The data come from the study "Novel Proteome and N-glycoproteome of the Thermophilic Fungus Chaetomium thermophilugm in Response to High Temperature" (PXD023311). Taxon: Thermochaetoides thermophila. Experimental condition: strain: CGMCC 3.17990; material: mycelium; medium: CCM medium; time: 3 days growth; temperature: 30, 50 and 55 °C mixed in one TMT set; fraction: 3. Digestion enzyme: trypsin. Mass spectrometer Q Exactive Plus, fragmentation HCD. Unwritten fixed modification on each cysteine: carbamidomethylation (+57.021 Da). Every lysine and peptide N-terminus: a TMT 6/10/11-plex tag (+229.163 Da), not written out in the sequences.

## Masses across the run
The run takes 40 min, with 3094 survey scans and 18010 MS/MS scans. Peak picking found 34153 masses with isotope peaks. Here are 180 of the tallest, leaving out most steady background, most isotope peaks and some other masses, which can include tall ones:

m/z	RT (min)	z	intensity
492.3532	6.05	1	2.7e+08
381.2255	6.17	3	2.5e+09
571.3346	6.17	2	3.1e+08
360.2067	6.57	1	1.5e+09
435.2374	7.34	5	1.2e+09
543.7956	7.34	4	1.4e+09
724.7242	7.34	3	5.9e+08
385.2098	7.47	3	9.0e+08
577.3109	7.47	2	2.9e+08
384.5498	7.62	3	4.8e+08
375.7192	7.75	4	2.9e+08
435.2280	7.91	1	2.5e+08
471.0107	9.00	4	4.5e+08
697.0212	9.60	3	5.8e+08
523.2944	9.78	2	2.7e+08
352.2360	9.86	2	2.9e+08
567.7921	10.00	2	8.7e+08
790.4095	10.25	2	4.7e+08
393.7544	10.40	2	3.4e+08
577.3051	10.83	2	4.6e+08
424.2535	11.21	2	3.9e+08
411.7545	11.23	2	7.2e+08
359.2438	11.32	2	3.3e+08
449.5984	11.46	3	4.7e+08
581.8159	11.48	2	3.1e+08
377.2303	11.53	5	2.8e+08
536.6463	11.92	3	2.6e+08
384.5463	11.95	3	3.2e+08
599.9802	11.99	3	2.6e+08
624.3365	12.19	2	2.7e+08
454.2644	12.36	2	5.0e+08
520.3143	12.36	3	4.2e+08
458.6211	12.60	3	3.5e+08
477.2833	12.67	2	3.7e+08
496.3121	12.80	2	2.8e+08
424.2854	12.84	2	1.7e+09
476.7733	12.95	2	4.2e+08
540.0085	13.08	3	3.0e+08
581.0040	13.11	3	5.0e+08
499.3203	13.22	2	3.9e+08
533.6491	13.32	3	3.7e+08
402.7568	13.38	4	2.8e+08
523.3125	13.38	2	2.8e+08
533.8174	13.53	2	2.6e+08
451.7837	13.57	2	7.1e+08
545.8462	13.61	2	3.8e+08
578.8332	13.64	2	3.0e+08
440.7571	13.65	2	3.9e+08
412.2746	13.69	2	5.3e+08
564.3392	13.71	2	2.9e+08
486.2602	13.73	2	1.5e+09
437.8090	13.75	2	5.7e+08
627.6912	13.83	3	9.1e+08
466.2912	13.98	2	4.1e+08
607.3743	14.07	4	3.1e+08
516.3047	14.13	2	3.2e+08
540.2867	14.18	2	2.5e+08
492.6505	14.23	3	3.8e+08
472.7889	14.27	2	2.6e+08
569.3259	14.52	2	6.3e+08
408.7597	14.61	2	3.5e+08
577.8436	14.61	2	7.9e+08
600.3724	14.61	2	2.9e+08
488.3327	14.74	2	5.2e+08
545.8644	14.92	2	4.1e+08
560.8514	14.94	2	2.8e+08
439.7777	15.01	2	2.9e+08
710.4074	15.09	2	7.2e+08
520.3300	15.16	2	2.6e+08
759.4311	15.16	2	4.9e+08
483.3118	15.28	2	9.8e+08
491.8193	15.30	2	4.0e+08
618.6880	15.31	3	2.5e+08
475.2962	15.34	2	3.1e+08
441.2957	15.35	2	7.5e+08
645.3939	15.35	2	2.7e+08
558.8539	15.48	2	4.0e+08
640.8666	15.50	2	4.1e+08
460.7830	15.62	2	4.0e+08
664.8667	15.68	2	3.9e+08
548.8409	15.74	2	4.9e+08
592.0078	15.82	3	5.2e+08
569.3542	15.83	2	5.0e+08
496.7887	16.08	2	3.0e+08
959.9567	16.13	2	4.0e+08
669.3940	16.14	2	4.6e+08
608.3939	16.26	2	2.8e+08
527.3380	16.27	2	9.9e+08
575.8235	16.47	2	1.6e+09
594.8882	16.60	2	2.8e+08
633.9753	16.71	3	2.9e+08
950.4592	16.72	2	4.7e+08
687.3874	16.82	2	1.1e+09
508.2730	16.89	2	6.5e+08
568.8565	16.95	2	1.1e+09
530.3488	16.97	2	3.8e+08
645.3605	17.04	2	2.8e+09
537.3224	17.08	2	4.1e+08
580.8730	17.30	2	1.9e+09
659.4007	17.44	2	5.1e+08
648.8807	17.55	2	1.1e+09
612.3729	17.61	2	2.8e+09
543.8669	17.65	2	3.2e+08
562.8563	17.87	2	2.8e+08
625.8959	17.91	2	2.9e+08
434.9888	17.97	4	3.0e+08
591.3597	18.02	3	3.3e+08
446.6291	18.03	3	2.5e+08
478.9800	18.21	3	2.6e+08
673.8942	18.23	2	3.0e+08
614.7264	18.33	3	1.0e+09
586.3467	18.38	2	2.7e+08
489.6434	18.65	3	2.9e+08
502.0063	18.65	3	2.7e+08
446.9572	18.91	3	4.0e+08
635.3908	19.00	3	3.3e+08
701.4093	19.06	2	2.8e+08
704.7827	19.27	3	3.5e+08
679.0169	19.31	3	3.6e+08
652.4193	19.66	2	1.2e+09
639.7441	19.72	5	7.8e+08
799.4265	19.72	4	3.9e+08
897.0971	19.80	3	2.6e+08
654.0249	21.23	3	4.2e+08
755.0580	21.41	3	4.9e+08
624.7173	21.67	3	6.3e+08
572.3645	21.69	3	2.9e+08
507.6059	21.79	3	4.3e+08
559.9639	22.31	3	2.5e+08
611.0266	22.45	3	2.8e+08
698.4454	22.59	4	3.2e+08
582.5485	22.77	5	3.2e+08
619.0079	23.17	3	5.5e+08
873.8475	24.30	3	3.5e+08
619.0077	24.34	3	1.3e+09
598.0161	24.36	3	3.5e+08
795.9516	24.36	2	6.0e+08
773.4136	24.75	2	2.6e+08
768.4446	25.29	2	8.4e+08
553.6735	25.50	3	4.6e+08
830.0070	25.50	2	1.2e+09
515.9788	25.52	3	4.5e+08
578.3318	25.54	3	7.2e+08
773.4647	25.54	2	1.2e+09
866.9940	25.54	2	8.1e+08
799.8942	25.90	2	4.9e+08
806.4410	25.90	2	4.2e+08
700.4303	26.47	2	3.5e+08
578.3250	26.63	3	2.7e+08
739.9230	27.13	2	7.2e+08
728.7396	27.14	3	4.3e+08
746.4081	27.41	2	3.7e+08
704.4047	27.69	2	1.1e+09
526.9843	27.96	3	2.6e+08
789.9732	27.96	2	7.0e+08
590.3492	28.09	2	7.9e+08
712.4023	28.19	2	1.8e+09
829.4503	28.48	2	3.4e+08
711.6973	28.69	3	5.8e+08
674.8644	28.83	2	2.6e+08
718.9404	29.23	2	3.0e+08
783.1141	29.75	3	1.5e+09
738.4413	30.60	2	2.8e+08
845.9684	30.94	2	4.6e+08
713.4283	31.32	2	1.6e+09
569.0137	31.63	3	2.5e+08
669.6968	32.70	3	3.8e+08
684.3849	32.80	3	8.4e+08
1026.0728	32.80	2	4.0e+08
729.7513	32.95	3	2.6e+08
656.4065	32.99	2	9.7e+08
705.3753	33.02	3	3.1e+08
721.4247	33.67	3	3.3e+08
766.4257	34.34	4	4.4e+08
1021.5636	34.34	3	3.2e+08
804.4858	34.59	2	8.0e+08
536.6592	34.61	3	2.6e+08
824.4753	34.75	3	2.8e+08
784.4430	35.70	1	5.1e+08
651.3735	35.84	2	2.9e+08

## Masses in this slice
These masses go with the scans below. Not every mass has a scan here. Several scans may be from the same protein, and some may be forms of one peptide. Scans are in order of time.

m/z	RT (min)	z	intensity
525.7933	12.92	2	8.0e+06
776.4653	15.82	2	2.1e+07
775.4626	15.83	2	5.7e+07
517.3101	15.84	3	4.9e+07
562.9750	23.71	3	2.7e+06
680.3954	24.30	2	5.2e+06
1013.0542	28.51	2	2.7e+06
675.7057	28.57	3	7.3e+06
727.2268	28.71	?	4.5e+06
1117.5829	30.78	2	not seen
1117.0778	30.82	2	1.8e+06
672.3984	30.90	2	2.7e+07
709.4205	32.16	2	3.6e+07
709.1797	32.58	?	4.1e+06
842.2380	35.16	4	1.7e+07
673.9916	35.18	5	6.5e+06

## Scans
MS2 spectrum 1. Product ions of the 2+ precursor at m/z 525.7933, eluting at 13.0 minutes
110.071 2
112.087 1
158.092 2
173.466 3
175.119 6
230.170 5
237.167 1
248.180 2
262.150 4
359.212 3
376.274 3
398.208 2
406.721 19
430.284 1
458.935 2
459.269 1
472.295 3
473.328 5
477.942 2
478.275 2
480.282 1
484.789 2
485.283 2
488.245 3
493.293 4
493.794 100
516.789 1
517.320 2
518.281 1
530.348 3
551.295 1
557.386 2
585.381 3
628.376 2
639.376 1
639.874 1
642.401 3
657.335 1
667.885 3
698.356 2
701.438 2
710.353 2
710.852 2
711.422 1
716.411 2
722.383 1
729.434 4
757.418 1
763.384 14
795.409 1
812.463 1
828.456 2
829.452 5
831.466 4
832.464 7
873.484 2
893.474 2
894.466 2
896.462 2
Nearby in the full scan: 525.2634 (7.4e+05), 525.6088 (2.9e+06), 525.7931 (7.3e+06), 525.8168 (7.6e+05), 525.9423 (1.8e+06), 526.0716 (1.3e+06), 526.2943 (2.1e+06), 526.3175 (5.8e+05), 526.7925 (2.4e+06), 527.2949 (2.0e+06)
Assignments:
| m/z | ion |
|---|---|
| 175.119 | y1 +R |
| 359.212 | b1 +E |
| 472.295 | b2 +L |
| 585.381 | b3 +I |
| 642.401 | b4 +G |
| 729.434 | b5 +S |
| 158.092 | y1-NH3 |
| 628.376 | y6-CH4SO |
| 711.422 | b5-H2O |
| 557.386 | a3 |
| 701.438 | a5 |
| 493.794 | parent-CH4SO^2 |
| 516.789 | parent-H2O^2 |
| 112.087 | imm. R-NH3 |
| 230.170 | cleaved tag |
Sequence: ELIGSM[Oxidation]R
Estimated probability: 90%
Protein: F-actin-capping protein subunit beta (CTHT_0053450, G0SDY5, Chaetomium thermophilum)

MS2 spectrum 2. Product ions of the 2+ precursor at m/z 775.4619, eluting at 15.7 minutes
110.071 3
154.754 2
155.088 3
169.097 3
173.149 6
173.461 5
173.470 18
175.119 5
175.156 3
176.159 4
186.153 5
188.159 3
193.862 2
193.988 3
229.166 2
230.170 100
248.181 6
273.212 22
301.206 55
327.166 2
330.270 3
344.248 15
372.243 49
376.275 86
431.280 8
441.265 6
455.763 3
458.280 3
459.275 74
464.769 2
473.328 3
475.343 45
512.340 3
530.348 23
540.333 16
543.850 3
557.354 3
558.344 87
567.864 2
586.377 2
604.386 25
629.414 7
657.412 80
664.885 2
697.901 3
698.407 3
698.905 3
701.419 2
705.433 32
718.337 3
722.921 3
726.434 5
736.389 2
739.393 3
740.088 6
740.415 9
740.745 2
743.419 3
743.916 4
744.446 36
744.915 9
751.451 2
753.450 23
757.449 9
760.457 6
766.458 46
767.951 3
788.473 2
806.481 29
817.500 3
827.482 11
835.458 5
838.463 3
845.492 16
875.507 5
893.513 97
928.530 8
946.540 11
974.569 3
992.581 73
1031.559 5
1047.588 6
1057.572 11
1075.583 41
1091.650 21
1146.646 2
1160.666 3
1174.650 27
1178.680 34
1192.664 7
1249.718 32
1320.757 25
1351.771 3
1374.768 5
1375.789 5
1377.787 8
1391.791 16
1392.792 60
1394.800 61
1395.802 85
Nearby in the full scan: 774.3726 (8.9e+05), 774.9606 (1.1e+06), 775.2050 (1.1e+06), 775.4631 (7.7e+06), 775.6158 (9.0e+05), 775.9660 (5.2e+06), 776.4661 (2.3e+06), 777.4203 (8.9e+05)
Assignments:
| m/z | ion |
|---|---|
| 376.275 | y1 +K |
| 475.343 | y2 +V |
| 604.386 | y3 +E |
| 705.433 | y4 +T |
| 806.481 | y5 +T |
| 893.513 | y6 +S |
| 992.581 | y7 +V |
| 1091.650 | y8 +V |
| 1178.680 | y9 +S |
| 1249.718 | y10 +A |
| 301.206 | b1 +A |
| 372.243 | b2 +A |
| 459.275 | b3 +S |
| 558.344 | b4 +V |
| 657.412 | b5 +V |
| 744.446 | b6 +S |
| 845.492 | b7 +T |
| 946.540 | b8 +T |
| 1075.583 | b9 +E |
| 1174.650 | b10 +V |
| 586.377 | y3-H2O |
| 788.473 | y5-H2O |
| 875.507 | y6-H2O |
| 974.569 | y7-H2O |
| 1160.666 | y9-H2O |
| 441.265 | b3-H2O |
| 540.333 | b4-H2O |
| 726.434 | b6-H2O |
| 827.482 | b7-H2O |
| 928.530 | b8-H2O |
| 1057.572 | b9-H2O |
| 273.212 | a1 |
| 344.248 | a2 |
| 431.280 | a3 |
| 530.348 | a4 |
| 629.414 | a5 |
| 817.500 | a7 |
| 1047.588 | a9 |
| 766.458 | parent-H2O^2 |
| 230.170 | cleaved tag |
Sequence: AASVVSTTEVK
Estimated probability: 99%
Protein: cAMP-dependent protein kinase regulatory subunit (CTHT_0052350, G0SDM9, Chaetomium thermophilum)

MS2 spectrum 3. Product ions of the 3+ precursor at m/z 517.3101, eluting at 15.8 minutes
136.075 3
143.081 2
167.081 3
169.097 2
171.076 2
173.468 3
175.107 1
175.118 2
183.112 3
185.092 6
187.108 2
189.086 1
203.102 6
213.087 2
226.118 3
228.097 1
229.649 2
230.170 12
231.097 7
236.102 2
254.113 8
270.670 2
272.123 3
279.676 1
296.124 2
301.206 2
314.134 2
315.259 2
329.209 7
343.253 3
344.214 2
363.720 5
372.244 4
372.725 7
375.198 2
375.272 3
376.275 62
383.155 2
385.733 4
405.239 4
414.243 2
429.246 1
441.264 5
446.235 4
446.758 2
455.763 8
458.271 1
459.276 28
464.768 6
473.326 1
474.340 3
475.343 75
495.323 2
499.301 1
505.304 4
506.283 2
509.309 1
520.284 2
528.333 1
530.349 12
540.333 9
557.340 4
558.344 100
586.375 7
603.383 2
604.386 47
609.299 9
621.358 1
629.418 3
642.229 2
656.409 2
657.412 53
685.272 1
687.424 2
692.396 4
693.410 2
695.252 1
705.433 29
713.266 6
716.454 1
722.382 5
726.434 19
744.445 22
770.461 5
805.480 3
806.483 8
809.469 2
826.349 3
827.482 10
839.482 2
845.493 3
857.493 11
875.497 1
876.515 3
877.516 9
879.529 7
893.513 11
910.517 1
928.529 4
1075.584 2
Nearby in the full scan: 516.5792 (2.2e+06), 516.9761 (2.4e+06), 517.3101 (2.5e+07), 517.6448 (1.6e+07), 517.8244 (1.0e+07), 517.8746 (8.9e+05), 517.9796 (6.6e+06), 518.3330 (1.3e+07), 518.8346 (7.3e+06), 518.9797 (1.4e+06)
The same neutral mass as scan 2, at another charge and at about the same time. Recurring here: scan 2's b7, b9, y1, y2, y3, y4, y5 and y6.
Assignments:
| m/z | ion |
|---|---|
| 376.275 | y1 +K |
| 475.343 | y2 +V |
| 604.386 | y3 +E |
| 705.433 | y4 +T |
| 806.483 | y5 +T |
| 893.513 | y6 +S |
| 301.206 | b1 +A |
| 372.244 | b2 +A |
| 459.276 | b3 +S |
| 558.344 | b4 +V |
| 657.412 | b5 +V |
| 744.445 | b6 +S |
| 845.493 | b7 +T |
| 1075.584 | b9 +TE |
| 586.375 | y3-H2O |
| 687.424 | y4-H2O |
| 344.214 | y4-H2O^2 |
| 875.497 | y6-H2O |
| 441.264 | b3-H2O |
| 540.333 | b4-H2O |
| 726.434 | b6-H2O |
| 827.482 | b7-H2O |
| 928.529 | b8-H2O |
| 530.349 | a4 |
| 629.418 | a5 |
| 716.454 | a6 |
| 169.097 | int. SV-H2O |
| 171.076 | int. ST-H2O |
| 175.107 | int. TT-CO |
| 185.092 | int. TT-H2O |
| 187.108 | int. SV |
| 189.086 | int. ST |
| 203.102 | int. TT |
| 213.087 | int. TE-H2O |
| 231.097 | int. TE |
| 230.170 | cleaved tag |
Sequence: AASVVSTTEVK
Estimated probability: 99%
Protein: cAMP-dependent protein kinase regulatory subunit (CTHT_0052350, G0SDM9, Chaetomium thermophilum)

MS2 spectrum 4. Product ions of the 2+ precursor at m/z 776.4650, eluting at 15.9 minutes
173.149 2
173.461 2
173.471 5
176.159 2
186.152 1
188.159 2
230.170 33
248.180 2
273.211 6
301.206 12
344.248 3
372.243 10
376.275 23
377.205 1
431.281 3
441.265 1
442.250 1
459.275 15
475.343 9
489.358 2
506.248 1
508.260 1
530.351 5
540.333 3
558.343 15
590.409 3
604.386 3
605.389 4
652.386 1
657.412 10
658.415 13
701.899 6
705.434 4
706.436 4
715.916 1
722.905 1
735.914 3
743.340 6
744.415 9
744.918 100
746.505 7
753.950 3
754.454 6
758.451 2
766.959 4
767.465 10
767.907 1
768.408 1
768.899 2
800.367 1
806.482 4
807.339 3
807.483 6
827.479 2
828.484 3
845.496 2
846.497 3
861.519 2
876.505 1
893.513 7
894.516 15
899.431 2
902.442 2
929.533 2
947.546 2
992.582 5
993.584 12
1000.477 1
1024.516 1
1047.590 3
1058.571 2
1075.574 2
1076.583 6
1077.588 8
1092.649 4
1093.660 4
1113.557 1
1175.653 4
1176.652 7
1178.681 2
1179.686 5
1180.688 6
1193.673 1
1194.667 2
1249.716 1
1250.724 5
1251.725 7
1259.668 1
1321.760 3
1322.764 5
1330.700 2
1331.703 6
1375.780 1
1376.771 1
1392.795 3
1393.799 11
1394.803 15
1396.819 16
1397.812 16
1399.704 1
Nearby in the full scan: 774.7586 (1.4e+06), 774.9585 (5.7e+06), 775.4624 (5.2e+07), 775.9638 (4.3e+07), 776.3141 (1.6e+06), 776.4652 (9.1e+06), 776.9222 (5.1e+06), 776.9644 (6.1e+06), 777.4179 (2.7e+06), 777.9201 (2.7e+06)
Assignments:
| m/z | ion |
|---|---|
| 376.275 | y1 +K |
| 475.343 | y2 +V |
| 604.386 | y3 +E |
| 705.434 | y4 +T |
| 806.482 | y5 +T |
| 893.513 | y6 +S |
| 992.582 | y7 +V |
| 1178.681 | y9 +SV |
| 1249.716 | y10 +A |
| 301.206 | b1 +A |
| 372.243 | b2 +A |
| 459.275 | b3 +S |
| 558.343 | b4 +V |
| 657.412 | b5 +V |
| 845.496 | b7 +ST |
| 1075.574 | b9 +TE |
| 441.265 | b3-H2O |
| 540.333 | b4-H2O |
| 827.479 | b7-H2O |
| 273.211 | a1 |
| 344.248 | a2 |
| 431.281 | a3 |
| 530.351 | a4 |
| 1047.590 | a9 |
| 230.170 | cleaved tag |
| 605.389 | y3 isotope |
| 658.415 | b5 isotope |
| 706.436 | y4 isotope |
| 807.483 | y5 isotope |
| 828.484 | b7-H2O isotope |
| 846.497 | b7 isotope |
| 894.516 | y6 isotope |
| 993.584 | y7 isotope |
| 1076.583 | b9 isotope |
| 1077.588 | b9 2nd isotope |
| 1179.686 | y9 isotope |
| 1180.688 | y9 2nd isotope |
| 1250.724 | y10 isotope |
| 1251.725 | y10 2nd isotope |
Sequence: AASVVSTTEVK as its M+2 isotope
Estimated probability: 99%
Protein: cAMP-dependent protein kinase regulatory subunit (CTHT_0052350, G0SDM9, Chaetomium thermophilum)

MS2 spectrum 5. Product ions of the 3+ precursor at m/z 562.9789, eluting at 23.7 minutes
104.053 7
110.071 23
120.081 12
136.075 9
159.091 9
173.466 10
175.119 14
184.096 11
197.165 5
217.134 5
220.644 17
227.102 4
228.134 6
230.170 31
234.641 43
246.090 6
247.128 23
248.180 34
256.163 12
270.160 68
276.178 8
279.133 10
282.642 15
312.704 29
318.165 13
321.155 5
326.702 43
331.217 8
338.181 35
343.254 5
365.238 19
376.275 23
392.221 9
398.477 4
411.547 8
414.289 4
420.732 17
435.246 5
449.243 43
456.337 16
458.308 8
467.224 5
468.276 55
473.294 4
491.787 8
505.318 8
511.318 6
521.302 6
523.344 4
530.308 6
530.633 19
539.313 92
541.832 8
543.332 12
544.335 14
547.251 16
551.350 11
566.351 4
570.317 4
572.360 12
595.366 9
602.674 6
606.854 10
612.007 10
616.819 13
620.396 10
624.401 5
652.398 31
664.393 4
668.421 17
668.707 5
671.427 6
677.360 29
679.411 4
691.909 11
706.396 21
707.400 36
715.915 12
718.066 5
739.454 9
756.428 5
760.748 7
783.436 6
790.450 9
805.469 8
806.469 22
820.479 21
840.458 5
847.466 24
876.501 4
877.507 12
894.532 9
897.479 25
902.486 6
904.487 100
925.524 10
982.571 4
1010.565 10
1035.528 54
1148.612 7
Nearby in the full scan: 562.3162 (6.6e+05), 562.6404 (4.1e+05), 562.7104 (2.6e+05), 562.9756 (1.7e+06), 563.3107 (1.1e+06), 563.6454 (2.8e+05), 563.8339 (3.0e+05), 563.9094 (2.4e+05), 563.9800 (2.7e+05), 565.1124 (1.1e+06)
Assignments:
| m/z | ion |
|---|---|
| 175.119 | y1 +R |
| 338.181 | y2 +Y |
| 467.224 | y3 +E |
| 282.642 | y4^2 +P |
| 677.360 | y5 +L |
| 790.450 | y6 +L |
| 847.466 | y7 +G |
| 904.487 | y8 +G |
| 1035.528 | y9 +M |
| 1148.612 | y10 +L |
| 331.217 | b1 +T |
| 468.276 | b2 +H |
| 234.641 | b2^2 |
| 539.313 | b3 +A |
| 270.160 | b3^2 |
| 652.398 | b4 +L |
| 326.702 | b4^2 |
| 783.436 | b5 +M |
| 392.221 | b5^2 |
| 840.458 | b6 +G |
| 420.732 | b6^2 |
| 897.479 | b7 +G |
| 449.243 | b7^2 |
| 1010.565 | b8 +L |
| 321.155 | y2-NH3 |
| 547.251 | y4-NH3 |
| 521.302 | b3-H2O |
| 511.318 | a3 |
| 624.401 | a4 |
| 982.571 | a8 |
| 227.102 | int. PE |
| 228.134 | int. GGL |
| 246.090 | int. MGG |
| 104.053 | imm. M |
| 110.071 | imm. H |
| 136.075 | imm. Y |
| 230.170 | cleaved tag |
Sequence: THALMGGLLPEYR
Estimated probability: 99%
Protein: alpha-1,2-Mannosidase (CTHT_0068950, G0SH72, Chaetomium thermophilum)

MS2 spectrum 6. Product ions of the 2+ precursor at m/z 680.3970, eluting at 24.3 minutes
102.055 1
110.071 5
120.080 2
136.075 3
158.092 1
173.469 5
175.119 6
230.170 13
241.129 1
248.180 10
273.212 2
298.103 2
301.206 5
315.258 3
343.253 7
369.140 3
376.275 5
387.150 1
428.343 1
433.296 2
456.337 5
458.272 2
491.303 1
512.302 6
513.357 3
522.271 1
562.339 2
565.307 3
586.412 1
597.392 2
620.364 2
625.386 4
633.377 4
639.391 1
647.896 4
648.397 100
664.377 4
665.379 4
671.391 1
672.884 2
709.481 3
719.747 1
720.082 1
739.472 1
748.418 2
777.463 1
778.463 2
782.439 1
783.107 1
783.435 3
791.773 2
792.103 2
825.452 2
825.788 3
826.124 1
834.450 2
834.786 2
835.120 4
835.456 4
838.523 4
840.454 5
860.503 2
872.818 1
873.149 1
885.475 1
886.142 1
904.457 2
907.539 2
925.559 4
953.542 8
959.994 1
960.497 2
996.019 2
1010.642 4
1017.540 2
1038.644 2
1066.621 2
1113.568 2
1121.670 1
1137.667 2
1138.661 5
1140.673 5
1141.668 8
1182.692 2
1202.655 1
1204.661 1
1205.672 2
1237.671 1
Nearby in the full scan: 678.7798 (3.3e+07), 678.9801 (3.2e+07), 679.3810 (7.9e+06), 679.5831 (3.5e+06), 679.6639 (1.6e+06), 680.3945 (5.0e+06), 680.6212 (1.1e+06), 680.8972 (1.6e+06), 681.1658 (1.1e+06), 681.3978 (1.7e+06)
Assignments:
| m/z | ion |
|---|---|
| 175.119 | y1 +R |
| 522.271 | y4 +SIM[Oxidation] |
| 904.457 | y8 |
| 1017.540 | y9 +L |
| 343.253 | b1 +L |
| 456.337 | b2 +L |
| 513.357 | b3 +G |
| 709.481 | b5 +PV |
| 838.523 | b6 +E |
| 925.559 | b7 +S |
| 1038.644 | b8 +I |
| 158.092 | y1-NH3 |
| 458.272 | y4-CH4SO |
| 783.435 | y7-CH4SO |
| 840.454 | y8-CH4SO |
| 953.542 | y9-CH4SO |
| 907.539 | b7-H2O |
| 1121.670 | b9-CH4SO |
| 315.258 | a1 |
| 428.343 | a2 |
| 1010.642 | a8 |
| 648.397 | parent-CH4SO^2 |
| 671.391 | parent-H2O^2 |
| 102.055 | imm. E |
| 230.170 | cleaved tag |
Sequence: LLGPVESIM[Oxidation]R
Estimated probability: 90%
Protein: cAMP-dependent protein kinase regulatory subunit (CTHT_0052350, G0SDM9, Chaetomium thermophilum)

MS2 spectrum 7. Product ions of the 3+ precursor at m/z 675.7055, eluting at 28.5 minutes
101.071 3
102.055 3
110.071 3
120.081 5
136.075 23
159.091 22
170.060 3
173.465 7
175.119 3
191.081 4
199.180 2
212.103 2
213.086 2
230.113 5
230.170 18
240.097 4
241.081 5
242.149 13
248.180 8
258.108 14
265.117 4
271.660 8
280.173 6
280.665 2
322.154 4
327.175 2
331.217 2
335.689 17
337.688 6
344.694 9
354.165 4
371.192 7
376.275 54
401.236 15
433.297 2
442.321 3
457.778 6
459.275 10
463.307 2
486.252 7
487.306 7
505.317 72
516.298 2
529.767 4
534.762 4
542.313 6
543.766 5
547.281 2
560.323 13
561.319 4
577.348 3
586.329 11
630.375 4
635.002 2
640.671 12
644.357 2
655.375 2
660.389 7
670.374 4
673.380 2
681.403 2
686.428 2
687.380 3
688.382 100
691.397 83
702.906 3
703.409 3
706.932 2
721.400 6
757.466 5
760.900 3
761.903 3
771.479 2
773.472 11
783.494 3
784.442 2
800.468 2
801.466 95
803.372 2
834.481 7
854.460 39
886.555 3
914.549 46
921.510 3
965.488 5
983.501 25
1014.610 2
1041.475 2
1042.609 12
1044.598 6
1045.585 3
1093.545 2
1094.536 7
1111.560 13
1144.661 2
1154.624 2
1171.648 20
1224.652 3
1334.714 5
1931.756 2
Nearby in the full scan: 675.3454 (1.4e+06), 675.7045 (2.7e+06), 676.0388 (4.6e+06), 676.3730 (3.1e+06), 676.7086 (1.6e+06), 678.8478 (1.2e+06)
Assignments:
| m/z | ion |
|---|---|
| 376.275 | y1 +K |
| 505.317 | y2 +E |
| 691.397 | y3 +W |
| 854.460 | y4 +Y |
| 983.501 | y5 +E |
| 1111.560 | y6 +Q |
| 1224.652 | y7 +L |
| 331.217 | b1 +T |
| 459.275 | b2 +Q |
| 560.323 | b3 +T |
| 688.382 | b4 +Q |
| 801.466 | b5 +I |
| 914.549 | b6 +L |
| 1042.609 | b7 +Q |
| 1171.648 | b8 +E |
| 1334.714 | b9 +Y |
| 487.306 | y2-H2O |
| 673.380 | y3-H2O |
| 337.688 | y3-NH3^2 |
| 965.488 | y5-H2O |
| 1093.545 | y6-H2O |
| 1094.536 | y6-NH3 |
| 547.281 | y6-H2O^2 |
| 542.313 | b3-H2O |
| 670.374 | b4-H2O |
| 784.442 | b5-NH3 |
| 1154.624 | b8-NH3 |
| 660.389 | a4 |
| 773.472 | a5 |
| 886.555 | a6 |
| 1014.610 | a7 |
| 212.103 | int. QT-H2O |
| 230.113 | int. QT |
| 240.097 | int. QE-H2O |
| 242.149 | int. QI |
| 258.108 | int. QE |
| 371.192 | int. LQE |
| 101.071 | imm. Q |
| 102.055 | imm. E |
| 136.075 | imm. Y |
| 159.091 | imm. W |
| 230.170 | cleaved tag |
Sequence: TQTQILQEYWEK
Estimated probability: 99%
Protein: DUF4484 domain-containing protein (CTHT_0070200, G0SHJ1, Chaetomium thermophilum)

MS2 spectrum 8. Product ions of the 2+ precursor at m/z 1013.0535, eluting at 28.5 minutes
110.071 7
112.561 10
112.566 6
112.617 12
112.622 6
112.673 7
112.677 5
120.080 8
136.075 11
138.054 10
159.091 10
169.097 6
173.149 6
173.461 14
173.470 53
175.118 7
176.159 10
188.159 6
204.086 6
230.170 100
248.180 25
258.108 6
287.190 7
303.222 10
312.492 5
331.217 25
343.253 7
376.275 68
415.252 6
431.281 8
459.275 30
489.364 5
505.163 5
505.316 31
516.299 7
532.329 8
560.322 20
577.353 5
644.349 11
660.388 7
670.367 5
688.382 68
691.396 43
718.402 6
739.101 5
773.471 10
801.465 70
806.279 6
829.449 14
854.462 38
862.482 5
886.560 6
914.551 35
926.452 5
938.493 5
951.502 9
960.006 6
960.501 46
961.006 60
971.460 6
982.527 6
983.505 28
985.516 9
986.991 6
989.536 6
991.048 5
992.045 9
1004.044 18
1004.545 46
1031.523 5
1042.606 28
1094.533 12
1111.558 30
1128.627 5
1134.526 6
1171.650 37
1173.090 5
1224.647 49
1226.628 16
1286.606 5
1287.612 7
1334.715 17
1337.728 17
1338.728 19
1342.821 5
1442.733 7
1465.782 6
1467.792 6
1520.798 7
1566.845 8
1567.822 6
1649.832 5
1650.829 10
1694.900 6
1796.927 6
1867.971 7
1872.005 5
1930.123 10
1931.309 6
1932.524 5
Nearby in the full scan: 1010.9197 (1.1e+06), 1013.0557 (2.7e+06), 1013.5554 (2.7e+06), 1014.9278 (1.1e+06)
The same neutral mass as scan 7, at another charge and at about the same time. Recurring here: scan 7's b9, y1, y2, y3, y4, y5, y6 and y7.
Assignments:
| m/z | ion |
|---|---|
| 376.275 | y1 +K |
| 505.316 | y2 +E |
| 691.396 | y3 +W |
| 854.462 | y4 +Y |
| 983.505 | y5 +E |
| 1111.558 | y6 +Q |
| 1224.647 | y7 +L |
| 1337.728 | y8 +I |
| 1465.782 | y9 +Q |
| 1566.845 | y10 +T |
| 1694.900 | y11 +Q |
| 331.217 | b1 +T |
| 459.275 | b2 +Q |
| 560.322 | b3 +T |
| 688.382 | b4 +Q |
| 801.465 | b5 +I |
| 914.551 | b6 +L |
| 1042.606 | b7 +Q |
| 1171.650 | b8 +E |
| 1334.715 | b9 +Y |
| 1520.798 | b10 +W |
| 1649.832 | b11 +E |
| 1094.533 | y6-NH3 |
| 670.367 | b4-H2O |
| 303.222 | a1 |
| 431.281 | a2 |
| 532.329 | a3 |
| 660.388 | a4 |
| 773.471 | a5 |
| 886.560 | a6 |
| 1004.044 | parent-H2O^2 |
| 1004.545 | parent-NH3^2 |
| 258.108 | int. QE |
| 136.075 | imm. Y |
| 159.091 | imm. W |
| 230.170 | cleaved tag |
| 1338.728 | y8 isotope |
Sequence: TQTQILQEYWEK
Estimated probability: 99%
Protein: DUF4484 domain-containing protein (CTHT_0070200, G0SHJ1, Chaetomium thermophilum)

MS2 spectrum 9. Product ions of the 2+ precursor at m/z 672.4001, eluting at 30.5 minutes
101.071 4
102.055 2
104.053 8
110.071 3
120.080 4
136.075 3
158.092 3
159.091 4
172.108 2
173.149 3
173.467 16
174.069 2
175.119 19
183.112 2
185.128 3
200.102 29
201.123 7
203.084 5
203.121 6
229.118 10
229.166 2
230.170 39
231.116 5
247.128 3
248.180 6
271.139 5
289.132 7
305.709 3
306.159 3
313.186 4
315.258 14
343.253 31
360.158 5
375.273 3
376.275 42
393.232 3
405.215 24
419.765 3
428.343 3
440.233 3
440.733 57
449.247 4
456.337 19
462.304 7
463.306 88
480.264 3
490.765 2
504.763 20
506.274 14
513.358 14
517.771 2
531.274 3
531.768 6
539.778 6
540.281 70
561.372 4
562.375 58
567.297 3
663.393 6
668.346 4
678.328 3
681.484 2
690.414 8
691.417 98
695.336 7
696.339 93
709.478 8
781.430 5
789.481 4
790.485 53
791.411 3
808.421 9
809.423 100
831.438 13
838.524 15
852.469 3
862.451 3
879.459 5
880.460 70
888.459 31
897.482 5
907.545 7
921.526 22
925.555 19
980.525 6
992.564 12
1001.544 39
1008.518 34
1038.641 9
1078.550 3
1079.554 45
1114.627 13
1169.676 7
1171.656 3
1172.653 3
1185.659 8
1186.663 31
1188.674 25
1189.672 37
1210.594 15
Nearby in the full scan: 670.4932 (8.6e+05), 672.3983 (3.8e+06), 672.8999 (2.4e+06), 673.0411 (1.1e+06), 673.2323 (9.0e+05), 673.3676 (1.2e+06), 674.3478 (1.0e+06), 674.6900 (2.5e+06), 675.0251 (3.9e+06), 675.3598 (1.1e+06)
Compared with scan 6, the neutral mass is about 15.99 Da lighter. The peaks in common include scan 6's b1, b2, b3, b5, b6, b7, b8 and y1. Moved by the same mass: that scan's y4 to 506.274, y8 to 888.459, y9 to 1001.544.
Assignments:
| m/z | ion |
|---|---|
| 175.119 | y1 +R |
| 306.159 | y2 +M |
| 506.274 | y4 +SI |
| 831.438 | y7 +PVE |
| 888.459 | y8 +G |
| 1001.544 | y9 +L |
| 343.253 | b1 +L |
| 456.337 | b2 +L |
| 513.358 | b3 +G |
| 709.478 | b5 +PV |
| 838.524 | b6 +E |
| 925.555 | b7 +S |
| 1038.641 | b8 +I |
| 1169.676 | b9 +M |
| 158.092 | y1-NH3 |
| 289.132 | y2-NH3 |
| 907.545 | b7-H2O |
| 315.258 | a1 |
| 428.343 | a2 |
| 681.484 | a5 |
| 663.393 | parent-H2O^2 |
| 102.055 | imm. E |
| 104.053 | imm. M |
| 230.170 | cleaved tag |
Sequence: LLGPVESIMR
Estimated probability: 99%
Protein: cAMP-dependent protein kinase regulatory subunit (CTHT_0052350, G0SDM9, Chaetomium thermophilum)

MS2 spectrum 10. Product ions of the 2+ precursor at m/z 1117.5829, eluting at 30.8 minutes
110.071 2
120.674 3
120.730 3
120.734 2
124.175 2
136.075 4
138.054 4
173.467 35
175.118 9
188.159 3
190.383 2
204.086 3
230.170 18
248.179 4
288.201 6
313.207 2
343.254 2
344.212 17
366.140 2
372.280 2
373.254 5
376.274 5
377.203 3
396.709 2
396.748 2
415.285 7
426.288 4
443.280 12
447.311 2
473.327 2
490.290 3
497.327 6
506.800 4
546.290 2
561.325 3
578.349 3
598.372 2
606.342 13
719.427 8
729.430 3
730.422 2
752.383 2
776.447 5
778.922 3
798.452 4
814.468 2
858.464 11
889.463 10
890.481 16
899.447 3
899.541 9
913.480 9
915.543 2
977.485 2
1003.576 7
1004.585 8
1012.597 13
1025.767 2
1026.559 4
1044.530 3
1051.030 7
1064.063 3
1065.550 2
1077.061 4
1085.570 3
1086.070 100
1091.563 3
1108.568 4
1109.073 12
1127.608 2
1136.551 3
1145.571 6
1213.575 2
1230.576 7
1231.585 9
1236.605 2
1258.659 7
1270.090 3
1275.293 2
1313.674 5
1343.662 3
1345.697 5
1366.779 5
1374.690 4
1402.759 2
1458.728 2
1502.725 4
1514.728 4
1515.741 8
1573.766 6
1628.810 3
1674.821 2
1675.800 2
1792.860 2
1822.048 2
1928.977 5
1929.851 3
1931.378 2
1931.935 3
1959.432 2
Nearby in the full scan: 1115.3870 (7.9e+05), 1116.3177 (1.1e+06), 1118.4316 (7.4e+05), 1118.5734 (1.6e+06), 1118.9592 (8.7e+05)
Assignments:
| m/z | ion |
|---|---|
| 175.118 | y1 +R |
| 288.201 | y2 +I |
| 546.290 | y4 +EE |
| 889.463 | y7 +ITE |
| 1230.576 | y10 +PED |
| 1343.662 | y11 +L |
| 1514.728 | y13 +GN |
| 344.212 | b1 +N |
| 443.280 | b2 +V |
| 606.342 | b3 +Y |
| 719.427 | b4 +L |
| 776.447 | b5 +G |
| 1003.576 | b7 +NL |
| 415.285 | a2 |
| 578.349 | a3 |
| 1108.568 | parent-NH3^2 |
| 136.075 | imm. Y |
| 230.170 | cleaved tag |
| 1004.585 | b7 isotope |
| 1109.073 | parent-NH3^2 isotope |
| 1231.585 | y10 isotope |
| 1515.741 | y13 isotope |
Sequence: NVYLGNLPEDITEEEIR as its M+1 isotope
Estimated probability: 99%
Protein: RNA recognition motif-containing protein (CTHT_0069940, G0SHG5, Chaetomium thermophilum)

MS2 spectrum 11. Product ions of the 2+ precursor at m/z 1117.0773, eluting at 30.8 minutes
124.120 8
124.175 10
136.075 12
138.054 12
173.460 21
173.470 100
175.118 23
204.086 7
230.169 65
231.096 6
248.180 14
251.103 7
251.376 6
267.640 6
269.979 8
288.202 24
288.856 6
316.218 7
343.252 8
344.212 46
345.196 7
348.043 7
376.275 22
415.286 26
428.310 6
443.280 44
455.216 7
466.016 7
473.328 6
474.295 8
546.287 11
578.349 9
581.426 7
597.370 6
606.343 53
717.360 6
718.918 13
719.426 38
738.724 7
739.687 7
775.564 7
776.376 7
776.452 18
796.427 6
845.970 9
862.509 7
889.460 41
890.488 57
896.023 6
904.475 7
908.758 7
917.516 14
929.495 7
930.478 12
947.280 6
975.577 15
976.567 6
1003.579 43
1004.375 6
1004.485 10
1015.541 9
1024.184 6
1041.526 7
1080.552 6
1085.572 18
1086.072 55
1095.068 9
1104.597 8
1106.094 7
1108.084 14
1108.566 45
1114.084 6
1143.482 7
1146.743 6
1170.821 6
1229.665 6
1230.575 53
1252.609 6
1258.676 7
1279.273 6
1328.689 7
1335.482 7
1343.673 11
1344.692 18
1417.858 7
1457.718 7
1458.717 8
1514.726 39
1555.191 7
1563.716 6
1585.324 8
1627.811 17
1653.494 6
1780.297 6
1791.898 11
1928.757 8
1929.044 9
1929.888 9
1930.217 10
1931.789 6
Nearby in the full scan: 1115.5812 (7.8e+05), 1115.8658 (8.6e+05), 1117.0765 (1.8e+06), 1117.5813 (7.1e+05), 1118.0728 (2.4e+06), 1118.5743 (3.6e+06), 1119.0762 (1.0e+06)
Assignments:
| m/z | ion |
|---|---|
| 175.118 | y1 +R |
| 288.202 | y2 +I |
| 546.287 | y4 +EE |
| 776.376 | y6 +TE |
| 889.460 | y7 +I |
| 1004.485 | y8 +D |
| 1230.575 | y10 +PE |
| 1343.673 | y11 +L |
| 1457.718 | y12 +N |
| 1514.726 | y13 +G |
| 1627.811 | y14 +L |
| 344.212 | b1 +N |
| 443.280 | b2 +V |
| 606.343 | b3 +Y |
| 719.426 | b4 +L |
| 776.452 | b5 +G |
| 890.488 | b6 +N |
| 1003.579 | b7 +L |
| 1229.665 | b9 +PE |
| 1344.692 | b10 +D |
| 316.218 | a1 |
| 415.286 | a2 |
| 578.349 | a3 |
| 975.577 | a7 |
| 1108.566 | parent-NH3^2 |
| 231.096 | int. TE |
| 136.075 | imm. Y |
| 230.169 | cleaved tag |
| 1458.717 | y12 isotope |
Sequence: NVYLGNLPEDITEEEIR
Estimated probability: 99%
Protein: RNA recognition motif-containing protein (CTHT_0069940, G0SHG5, Chaetomium thermophilum)

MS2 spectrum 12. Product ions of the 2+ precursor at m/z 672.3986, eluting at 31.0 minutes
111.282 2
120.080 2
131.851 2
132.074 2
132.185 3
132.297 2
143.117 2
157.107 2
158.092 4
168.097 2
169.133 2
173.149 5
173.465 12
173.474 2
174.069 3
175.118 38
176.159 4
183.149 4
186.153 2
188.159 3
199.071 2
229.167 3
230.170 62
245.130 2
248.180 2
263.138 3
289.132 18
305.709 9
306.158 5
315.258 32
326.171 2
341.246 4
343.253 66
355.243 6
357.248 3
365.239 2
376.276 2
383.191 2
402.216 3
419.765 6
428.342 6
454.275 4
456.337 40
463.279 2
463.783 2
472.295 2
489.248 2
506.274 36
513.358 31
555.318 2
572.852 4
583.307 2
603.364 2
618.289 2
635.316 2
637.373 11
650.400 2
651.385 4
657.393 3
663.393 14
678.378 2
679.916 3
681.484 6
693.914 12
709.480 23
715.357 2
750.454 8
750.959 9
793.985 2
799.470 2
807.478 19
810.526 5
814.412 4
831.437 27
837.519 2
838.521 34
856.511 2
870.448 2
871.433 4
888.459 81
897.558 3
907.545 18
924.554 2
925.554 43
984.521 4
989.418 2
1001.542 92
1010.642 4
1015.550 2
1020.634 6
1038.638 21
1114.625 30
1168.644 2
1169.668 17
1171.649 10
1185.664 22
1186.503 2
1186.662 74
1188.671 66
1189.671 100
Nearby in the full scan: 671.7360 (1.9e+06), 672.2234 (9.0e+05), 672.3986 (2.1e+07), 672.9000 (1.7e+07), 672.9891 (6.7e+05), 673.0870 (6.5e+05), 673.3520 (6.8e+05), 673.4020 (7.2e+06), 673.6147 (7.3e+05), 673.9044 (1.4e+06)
The same precursor as scan 9. Shared peaks include that scan's b8, b9, y1, y2, y4, y7, y8 and y9.
Assignments:
| m/z | ion |
|---|---|
| 175.118 | y1 +R |
| 306.158 | y2 +M |
| 506.274 | y4 +SI |
| 635.316 | y5 +E |
| 831.437 | y7 +PV |
| 888.459 | y8 +G |
| 1001.542 | y9 +L |
| 343.253 | b1 +L |
| 456.337 | b2 +L |
| 513.358 | b3 +G |
| 709.480 | b5 +PV |
| 838.521 | b6 +E |
| 925.554 | b7 +S |
| 1038.638 | b8 +I |
| 1169.668 | b9 +M |
| 157.107 | y1-H2O |
| 158.092 | y1-NH3 |
| 289.132 | y2-NH3 |
| 402.216 | y3-NH3 |
| 489.248 | y4-NH3 |
| 618.289 | y5-NH3 |
| 814.412 | y7-NH3 |
| 870.448 | y8-H2O |
| 871.433 | y8-NH3 |
| 984.521 | y9-NH3 |
| 907.545 | b7-H2O |
| 1020.634 | b8-H2O |
| 315.258 | a1 |
| 428.342 | a2 |
| 681.484 | a5 |
| 810.526 | a6 |
| 897.558 | a7 |
| 1010.642 | a8 |
| 663.393 | parent-H2O^2 |
| 245.130 | int. IM |
| 326.171 | int. PVE |
| 383.191 | int. GPVE |
| 230.170 | cleaved tag |
Sequence: LLGPVESIMR
Estimated probability: 99%
Protein: cAMP-dependent protein kinase regulatory subunit (CTHT_0052350, G0SDM9, Chaetomium thermophilum)

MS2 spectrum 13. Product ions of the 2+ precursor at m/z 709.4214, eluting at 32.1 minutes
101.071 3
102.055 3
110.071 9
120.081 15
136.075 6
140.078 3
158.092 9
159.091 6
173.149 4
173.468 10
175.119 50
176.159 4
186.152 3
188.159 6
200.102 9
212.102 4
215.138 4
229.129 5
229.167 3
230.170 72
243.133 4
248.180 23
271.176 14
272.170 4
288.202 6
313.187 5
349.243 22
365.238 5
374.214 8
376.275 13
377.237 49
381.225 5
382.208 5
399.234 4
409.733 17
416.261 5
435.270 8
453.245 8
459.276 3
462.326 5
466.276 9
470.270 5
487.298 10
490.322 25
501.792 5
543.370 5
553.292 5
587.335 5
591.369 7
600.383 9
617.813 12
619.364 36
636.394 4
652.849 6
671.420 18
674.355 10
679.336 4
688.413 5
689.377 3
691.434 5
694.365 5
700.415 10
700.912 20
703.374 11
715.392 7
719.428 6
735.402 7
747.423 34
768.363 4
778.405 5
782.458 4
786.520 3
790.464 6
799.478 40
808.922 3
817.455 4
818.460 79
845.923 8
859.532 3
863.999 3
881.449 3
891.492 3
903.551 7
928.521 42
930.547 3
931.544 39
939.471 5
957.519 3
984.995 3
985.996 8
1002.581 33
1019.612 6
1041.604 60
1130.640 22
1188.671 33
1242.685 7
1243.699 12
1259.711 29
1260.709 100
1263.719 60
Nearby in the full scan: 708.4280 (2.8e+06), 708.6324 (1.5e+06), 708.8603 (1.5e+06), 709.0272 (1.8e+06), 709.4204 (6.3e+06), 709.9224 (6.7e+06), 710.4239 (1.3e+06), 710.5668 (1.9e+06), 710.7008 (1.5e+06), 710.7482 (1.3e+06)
Assignments:
| m/z | ion |
|---|---|
| 175.119 | y1 +R |
| 288.202 | y2 +I |
| 416.261 | y3 +Q |
| 487.298 | y4 +A |
| 600.383 | y5 +I |
| 671.420 | y6 +A |
| 799.478 | y7 +Q |
| 928.521 | y8 +E |
| 1041.604 | y9 +L |
| 377.237 | b1 +F |
| 490.322 | b2 +L |
| 619.364 | b3 +E |
| 747.423 | b4 +Q |
| 818.460 | b5 +A |
| 931.544 | b6 +I |
| 1002.581 | b7 +A |
| 1130.640 | b8 +Q |
| 158.092 | y1-NH3 |
| 271.176 | y2-NH3 |
| 399.234 | y3-NH3 |
| 470.270 | y4-NH3 |
| 782.458 | y7-NH3 |
| 349.243 | a1 |
| 462.326 | a2 |
| 591.369 | a3 |
| 719.428 | a4 |
| 790.464 | a5 |
| 903.551 | a6 |
| 700.415 | parent-H2O^2 |
| 700.912 | parent-NH3^2 |
| 200.102 | int. QA |
| 215.138 | int. LE-CO |
| 243.133 | int. LE |
| 313.187 | int. QAI |
| 101.071 | imm. Q |
| 102.055 | imm. E |
| 120.081 | imm. F |
| 230.170 | cleaved tag |
Sequence: FLEQAIAQIR
Estimated probability: 99%
Protein: GMP synthase [glutamine-hydrolyzing] (CTHT_0036600, G0S7K1, Chaetomium thermophilum)

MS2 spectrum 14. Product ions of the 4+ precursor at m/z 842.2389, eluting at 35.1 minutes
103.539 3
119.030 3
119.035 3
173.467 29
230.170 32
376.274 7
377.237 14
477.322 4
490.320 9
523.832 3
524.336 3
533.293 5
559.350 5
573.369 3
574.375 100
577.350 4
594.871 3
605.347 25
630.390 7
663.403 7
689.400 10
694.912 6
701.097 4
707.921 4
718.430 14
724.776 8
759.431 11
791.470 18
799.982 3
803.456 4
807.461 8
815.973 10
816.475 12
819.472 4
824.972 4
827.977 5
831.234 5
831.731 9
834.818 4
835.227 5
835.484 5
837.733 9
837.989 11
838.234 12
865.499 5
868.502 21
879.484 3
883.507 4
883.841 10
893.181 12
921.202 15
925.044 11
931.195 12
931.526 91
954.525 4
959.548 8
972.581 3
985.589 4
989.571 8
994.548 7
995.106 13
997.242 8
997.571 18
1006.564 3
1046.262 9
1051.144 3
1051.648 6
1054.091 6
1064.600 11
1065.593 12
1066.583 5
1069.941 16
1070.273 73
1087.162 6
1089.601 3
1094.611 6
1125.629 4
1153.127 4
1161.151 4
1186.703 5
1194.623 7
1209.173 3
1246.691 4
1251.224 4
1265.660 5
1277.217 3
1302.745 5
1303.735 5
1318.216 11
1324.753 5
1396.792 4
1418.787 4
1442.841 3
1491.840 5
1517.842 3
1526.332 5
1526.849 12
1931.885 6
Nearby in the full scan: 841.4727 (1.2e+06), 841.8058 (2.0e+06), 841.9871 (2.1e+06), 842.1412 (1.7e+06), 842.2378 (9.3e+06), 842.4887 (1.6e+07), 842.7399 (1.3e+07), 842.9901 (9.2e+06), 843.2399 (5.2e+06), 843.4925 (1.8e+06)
Assignments:
| m/z | ion |
|---|---|
| 376.274 | y1 +K |
| 477.322 | y2 +T |
| 574.375 | y3 +P |
| 689.400 | y4 +D |
| 523.832 | y5^2 +K |
| 559.350 | y6^2 +A |
| 594.871 | y7^2 +A |
| 630.390 | y8^2 +A |
| 694.912 | y9^2 +E |
| 1517.842 | y10 +E |
| 759.431 | y10^2 |
| 815.973 | y11^2 +I |
| 663.403 | y12^3 +K |
| 1051.144 | y13^2 +I |
| 701.097 | y13^3 |
| 724.776 | y14^3 +A |
| 1186.703 | y16^2 +AE |
| 791.470 | y16^3 |
| 1251.224 | y17^2 +E |
| 1324.753 | y18^2 +F |
| 883.507 | y18^3 |
| 921.202 | y19^3 +I |
| 959.548 | y20^3 +D |
| 997.242 | y21^3 +I |
| 377.237 | b1 +F |
| 490.320 | b2 +I |
| 605.347 | b3 +D |
| 718.430 | b4 +I |
| 865.499 | b5 +F |
| 994.548 | b6 +E |
| 1194.623 | b8 +AE |
| 1265.660 | b9 +A |
| 868.502 | b11^2 +IK |
| 925.044 | b12^2 +I |
| 989.571 | b13^2 +E |
| 1054.091 | b14^2 +E |
| 1089.601 | b15^2 +A |
| 893.181 | b18^3 +AAK |
| 1396.792 | b19^2 +D |
| 931.526 | b19^3 |
| 997.571 | b21^3 +PT |
| 807.461 | y11-NH3^2 |
| 985.589 | y12-H2O^2 |
| 577.350 | a3 |
| 837.733 | parent-H2O^4 |
| 837.989 | parent-NH3^4 |
| 230.170 | cleaved tag |
| 524.336 | y5^2 isotope |
| 816.475 | y11^2 isotope |
| 838.234 | parent-NH3^4 isotope |
| 883.841 | y18^3 isotope |
| 1051.648 | y13^2 isotope |
Sequence: FIDIFEAEAIKIEEAAAKDPTK
Estimated probability: 99%
Protein: GMP synthase [glutamine-hydrolyzing] (CTHT_0036600, G0S7K1, Chaetomium thermophilum)

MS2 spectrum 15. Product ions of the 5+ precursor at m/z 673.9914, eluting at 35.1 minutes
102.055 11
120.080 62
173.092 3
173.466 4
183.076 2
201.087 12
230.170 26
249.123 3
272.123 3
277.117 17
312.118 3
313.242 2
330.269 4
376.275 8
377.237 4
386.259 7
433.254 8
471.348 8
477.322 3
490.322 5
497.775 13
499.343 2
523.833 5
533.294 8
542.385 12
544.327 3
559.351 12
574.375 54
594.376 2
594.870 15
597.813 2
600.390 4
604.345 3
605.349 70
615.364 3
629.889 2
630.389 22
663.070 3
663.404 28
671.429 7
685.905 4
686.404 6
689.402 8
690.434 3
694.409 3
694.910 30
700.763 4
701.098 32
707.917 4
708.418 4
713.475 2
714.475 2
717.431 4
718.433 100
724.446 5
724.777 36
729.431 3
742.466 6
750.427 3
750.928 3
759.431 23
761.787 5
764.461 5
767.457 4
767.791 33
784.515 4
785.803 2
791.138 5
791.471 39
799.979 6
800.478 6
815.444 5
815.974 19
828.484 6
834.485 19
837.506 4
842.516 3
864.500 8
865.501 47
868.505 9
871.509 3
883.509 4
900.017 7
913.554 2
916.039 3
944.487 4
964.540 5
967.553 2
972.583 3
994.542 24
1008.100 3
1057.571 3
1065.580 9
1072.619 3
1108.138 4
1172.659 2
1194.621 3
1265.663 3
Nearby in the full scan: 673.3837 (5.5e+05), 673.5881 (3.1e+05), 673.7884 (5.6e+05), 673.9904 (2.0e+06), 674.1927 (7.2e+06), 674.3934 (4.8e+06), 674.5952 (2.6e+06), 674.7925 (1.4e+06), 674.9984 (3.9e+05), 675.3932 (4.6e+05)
Same neutral mass as scan 14, in a different charge state and at about the same time. Shared peaks include that scan's y9^2, y10^2, y11^2, y12^3, y13^3, y14^3, y16^3 and y18^3.
Assignments:
| m/z | ion |
|---|---|
| 376.275 | y1 +K |
| 477.322 | y2 +T |
| 574.375 | y3 +P |
| 689.402 | y4 +D |
| 523.833 | y5^2 +K |
| 559.351 | y6^2 +A |
| 594.870 | y7^2 +A |
| 630.389 | y8^2 +A |
| 694.910 | y9^2 +E |
| 759.431 | y10^2 +E |
| 815.974 | y11^2 +I |
| 663.404 | y12^3 +K |
| 701.098 | y13^3 +I |
| 724.777 | y14^3 +A |
| 767.791 | y15^3 +E |
| 791.471 | y16^3 +A |
| 834.485 | y17^3 +E |
| 883.509 | y18^3 +F |
| 377.237 | b1 +F |
| 490.322 | b2 +I |
| 605.349 | b3 +D |
| 718.433 | b4 +I |
| 865.501 | b5 +F |
| 994.542 | b6 +E |
| 1065.580 | b7 +A |
| 1194.621 | b8 +E |
| 1265.663 | b9 +A |
| 868.505 | b11^2 +IK |
| 685.905 | y9-H2O^2 |
| 686.404 | y9-NH3^2 |
| 750.427 | y10-H2O^2 |
| 916.039 | b12-H2O^2 |
| 690.434 | a4 |
| 837.506 | a5 |
| 173.092 | int. EA-CO |
| 183.076 | int. EA-H2O |
| 201.087 | int. EA |
| 249.123 | int. FE-CO |
| 272.123 | int. AEA |
| 277.117 | int. FE |
| 471.348 | int. IK |
| 542.385 | int. AIK |
| 544.327 | int. AKD |
| 600.390 | int. KIE |
| 615.364 | int. AAKD |
| 671.429 | int. EAIK |
| 713.475 | int. IKIE |
| 729.431 | int. KIEE |
| 102.055 | imm. E |
| 120.080 | imm. F |
| 230.170 | cleaved tag |
| 750.928 | y10-H2O^2 isotope |
Sequence: FIDIFEAEAIKIEEAAAKDPTK
Estimated probability: 99%
Protein: GMP synthase [glutamine-hydrolyzing] (CTHT_0036600, G0S7K1, Chaetomium thermophilum)

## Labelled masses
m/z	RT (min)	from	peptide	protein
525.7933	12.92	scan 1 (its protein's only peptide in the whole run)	ELIGSM[Oxidation]R	F-actin-capping protein subunit beta (G0SDY5) (rests on one peptide)
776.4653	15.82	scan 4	AASVVSTTEVK as its M+2 isotope	cAMP-dependent protein kinase regulatory subunit (G0SDM9)
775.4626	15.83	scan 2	AASVVSTTEVK	cAMP-dependent protein kinase regulatory subunit (G0SDM9)
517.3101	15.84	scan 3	AASVVSTTEVK	cAMP-dependent protein kinase regulatory subunit (G0SDM9)
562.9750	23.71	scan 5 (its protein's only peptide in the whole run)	THALMGGLLPEYR	alpha-1,2-Mannosidase (G0SH72) (rests on one peptide)
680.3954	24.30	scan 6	LLGPVESIM[Oxidation]R	cAMP-dependent protein kinase regulatory subunit (G0SDM9)
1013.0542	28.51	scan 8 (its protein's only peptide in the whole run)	TQTQILQEYWEK	DUF4484 domain-containing protein (G0SHJ1) (rests on one peptide)
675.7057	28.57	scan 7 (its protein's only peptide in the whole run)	TQTQILQEYWEK	DUF4484 domain-containing protein (G0SHJ1) (rests on one peptide)
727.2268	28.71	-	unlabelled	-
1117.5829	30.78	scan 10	NVYLGNLPEDITEEEIR as its M+1 isotope	RNA recognition motif-containing protein (G0SHG5)
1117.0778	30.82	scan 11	NVYLGNLPEDITEEEIR	RNA recognition motif-containing protein (G0SHG5)
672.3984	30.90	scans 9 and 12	LLGPVESIMR	cAMP-dependent protein kinase regulatory subunit (G0SDM9)
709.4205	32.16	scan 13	FLEQAIAQIR	GMP synthase [glutamine-hydrolyzing] (G0S7K1)
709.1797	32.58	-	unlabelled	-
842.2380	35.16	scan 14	FIDIFEAEAIKIEEAAAKDPTK	GMP synthase [glutamine-hydrolyzing] (G0S7K1)
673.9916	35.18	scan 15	FIDIFEAEAIKIEEAAAKDPTK	GMP synthase [glutamine-hydrolyzing] (G0S7K1)

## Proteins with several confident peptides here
- Scans 2, 3, 4, 6, 9 and 12: 2 peptides of cAMP-dependent protein kinase regulatory subunit (CTHT_0052350, G0SDM9, Chaetomium thermophilum). These scans cover residues 341-351 and 363-372 of its 392 residues.
- Scans 13, 14 and 15: 2 peptides of GMP synthase [glutamine-hydrolyzing] (CTHT_0036600, G0S7K1, Chaetomium thermophilum). These scans cover residues 210-219 and 313-334 of its 538 residues.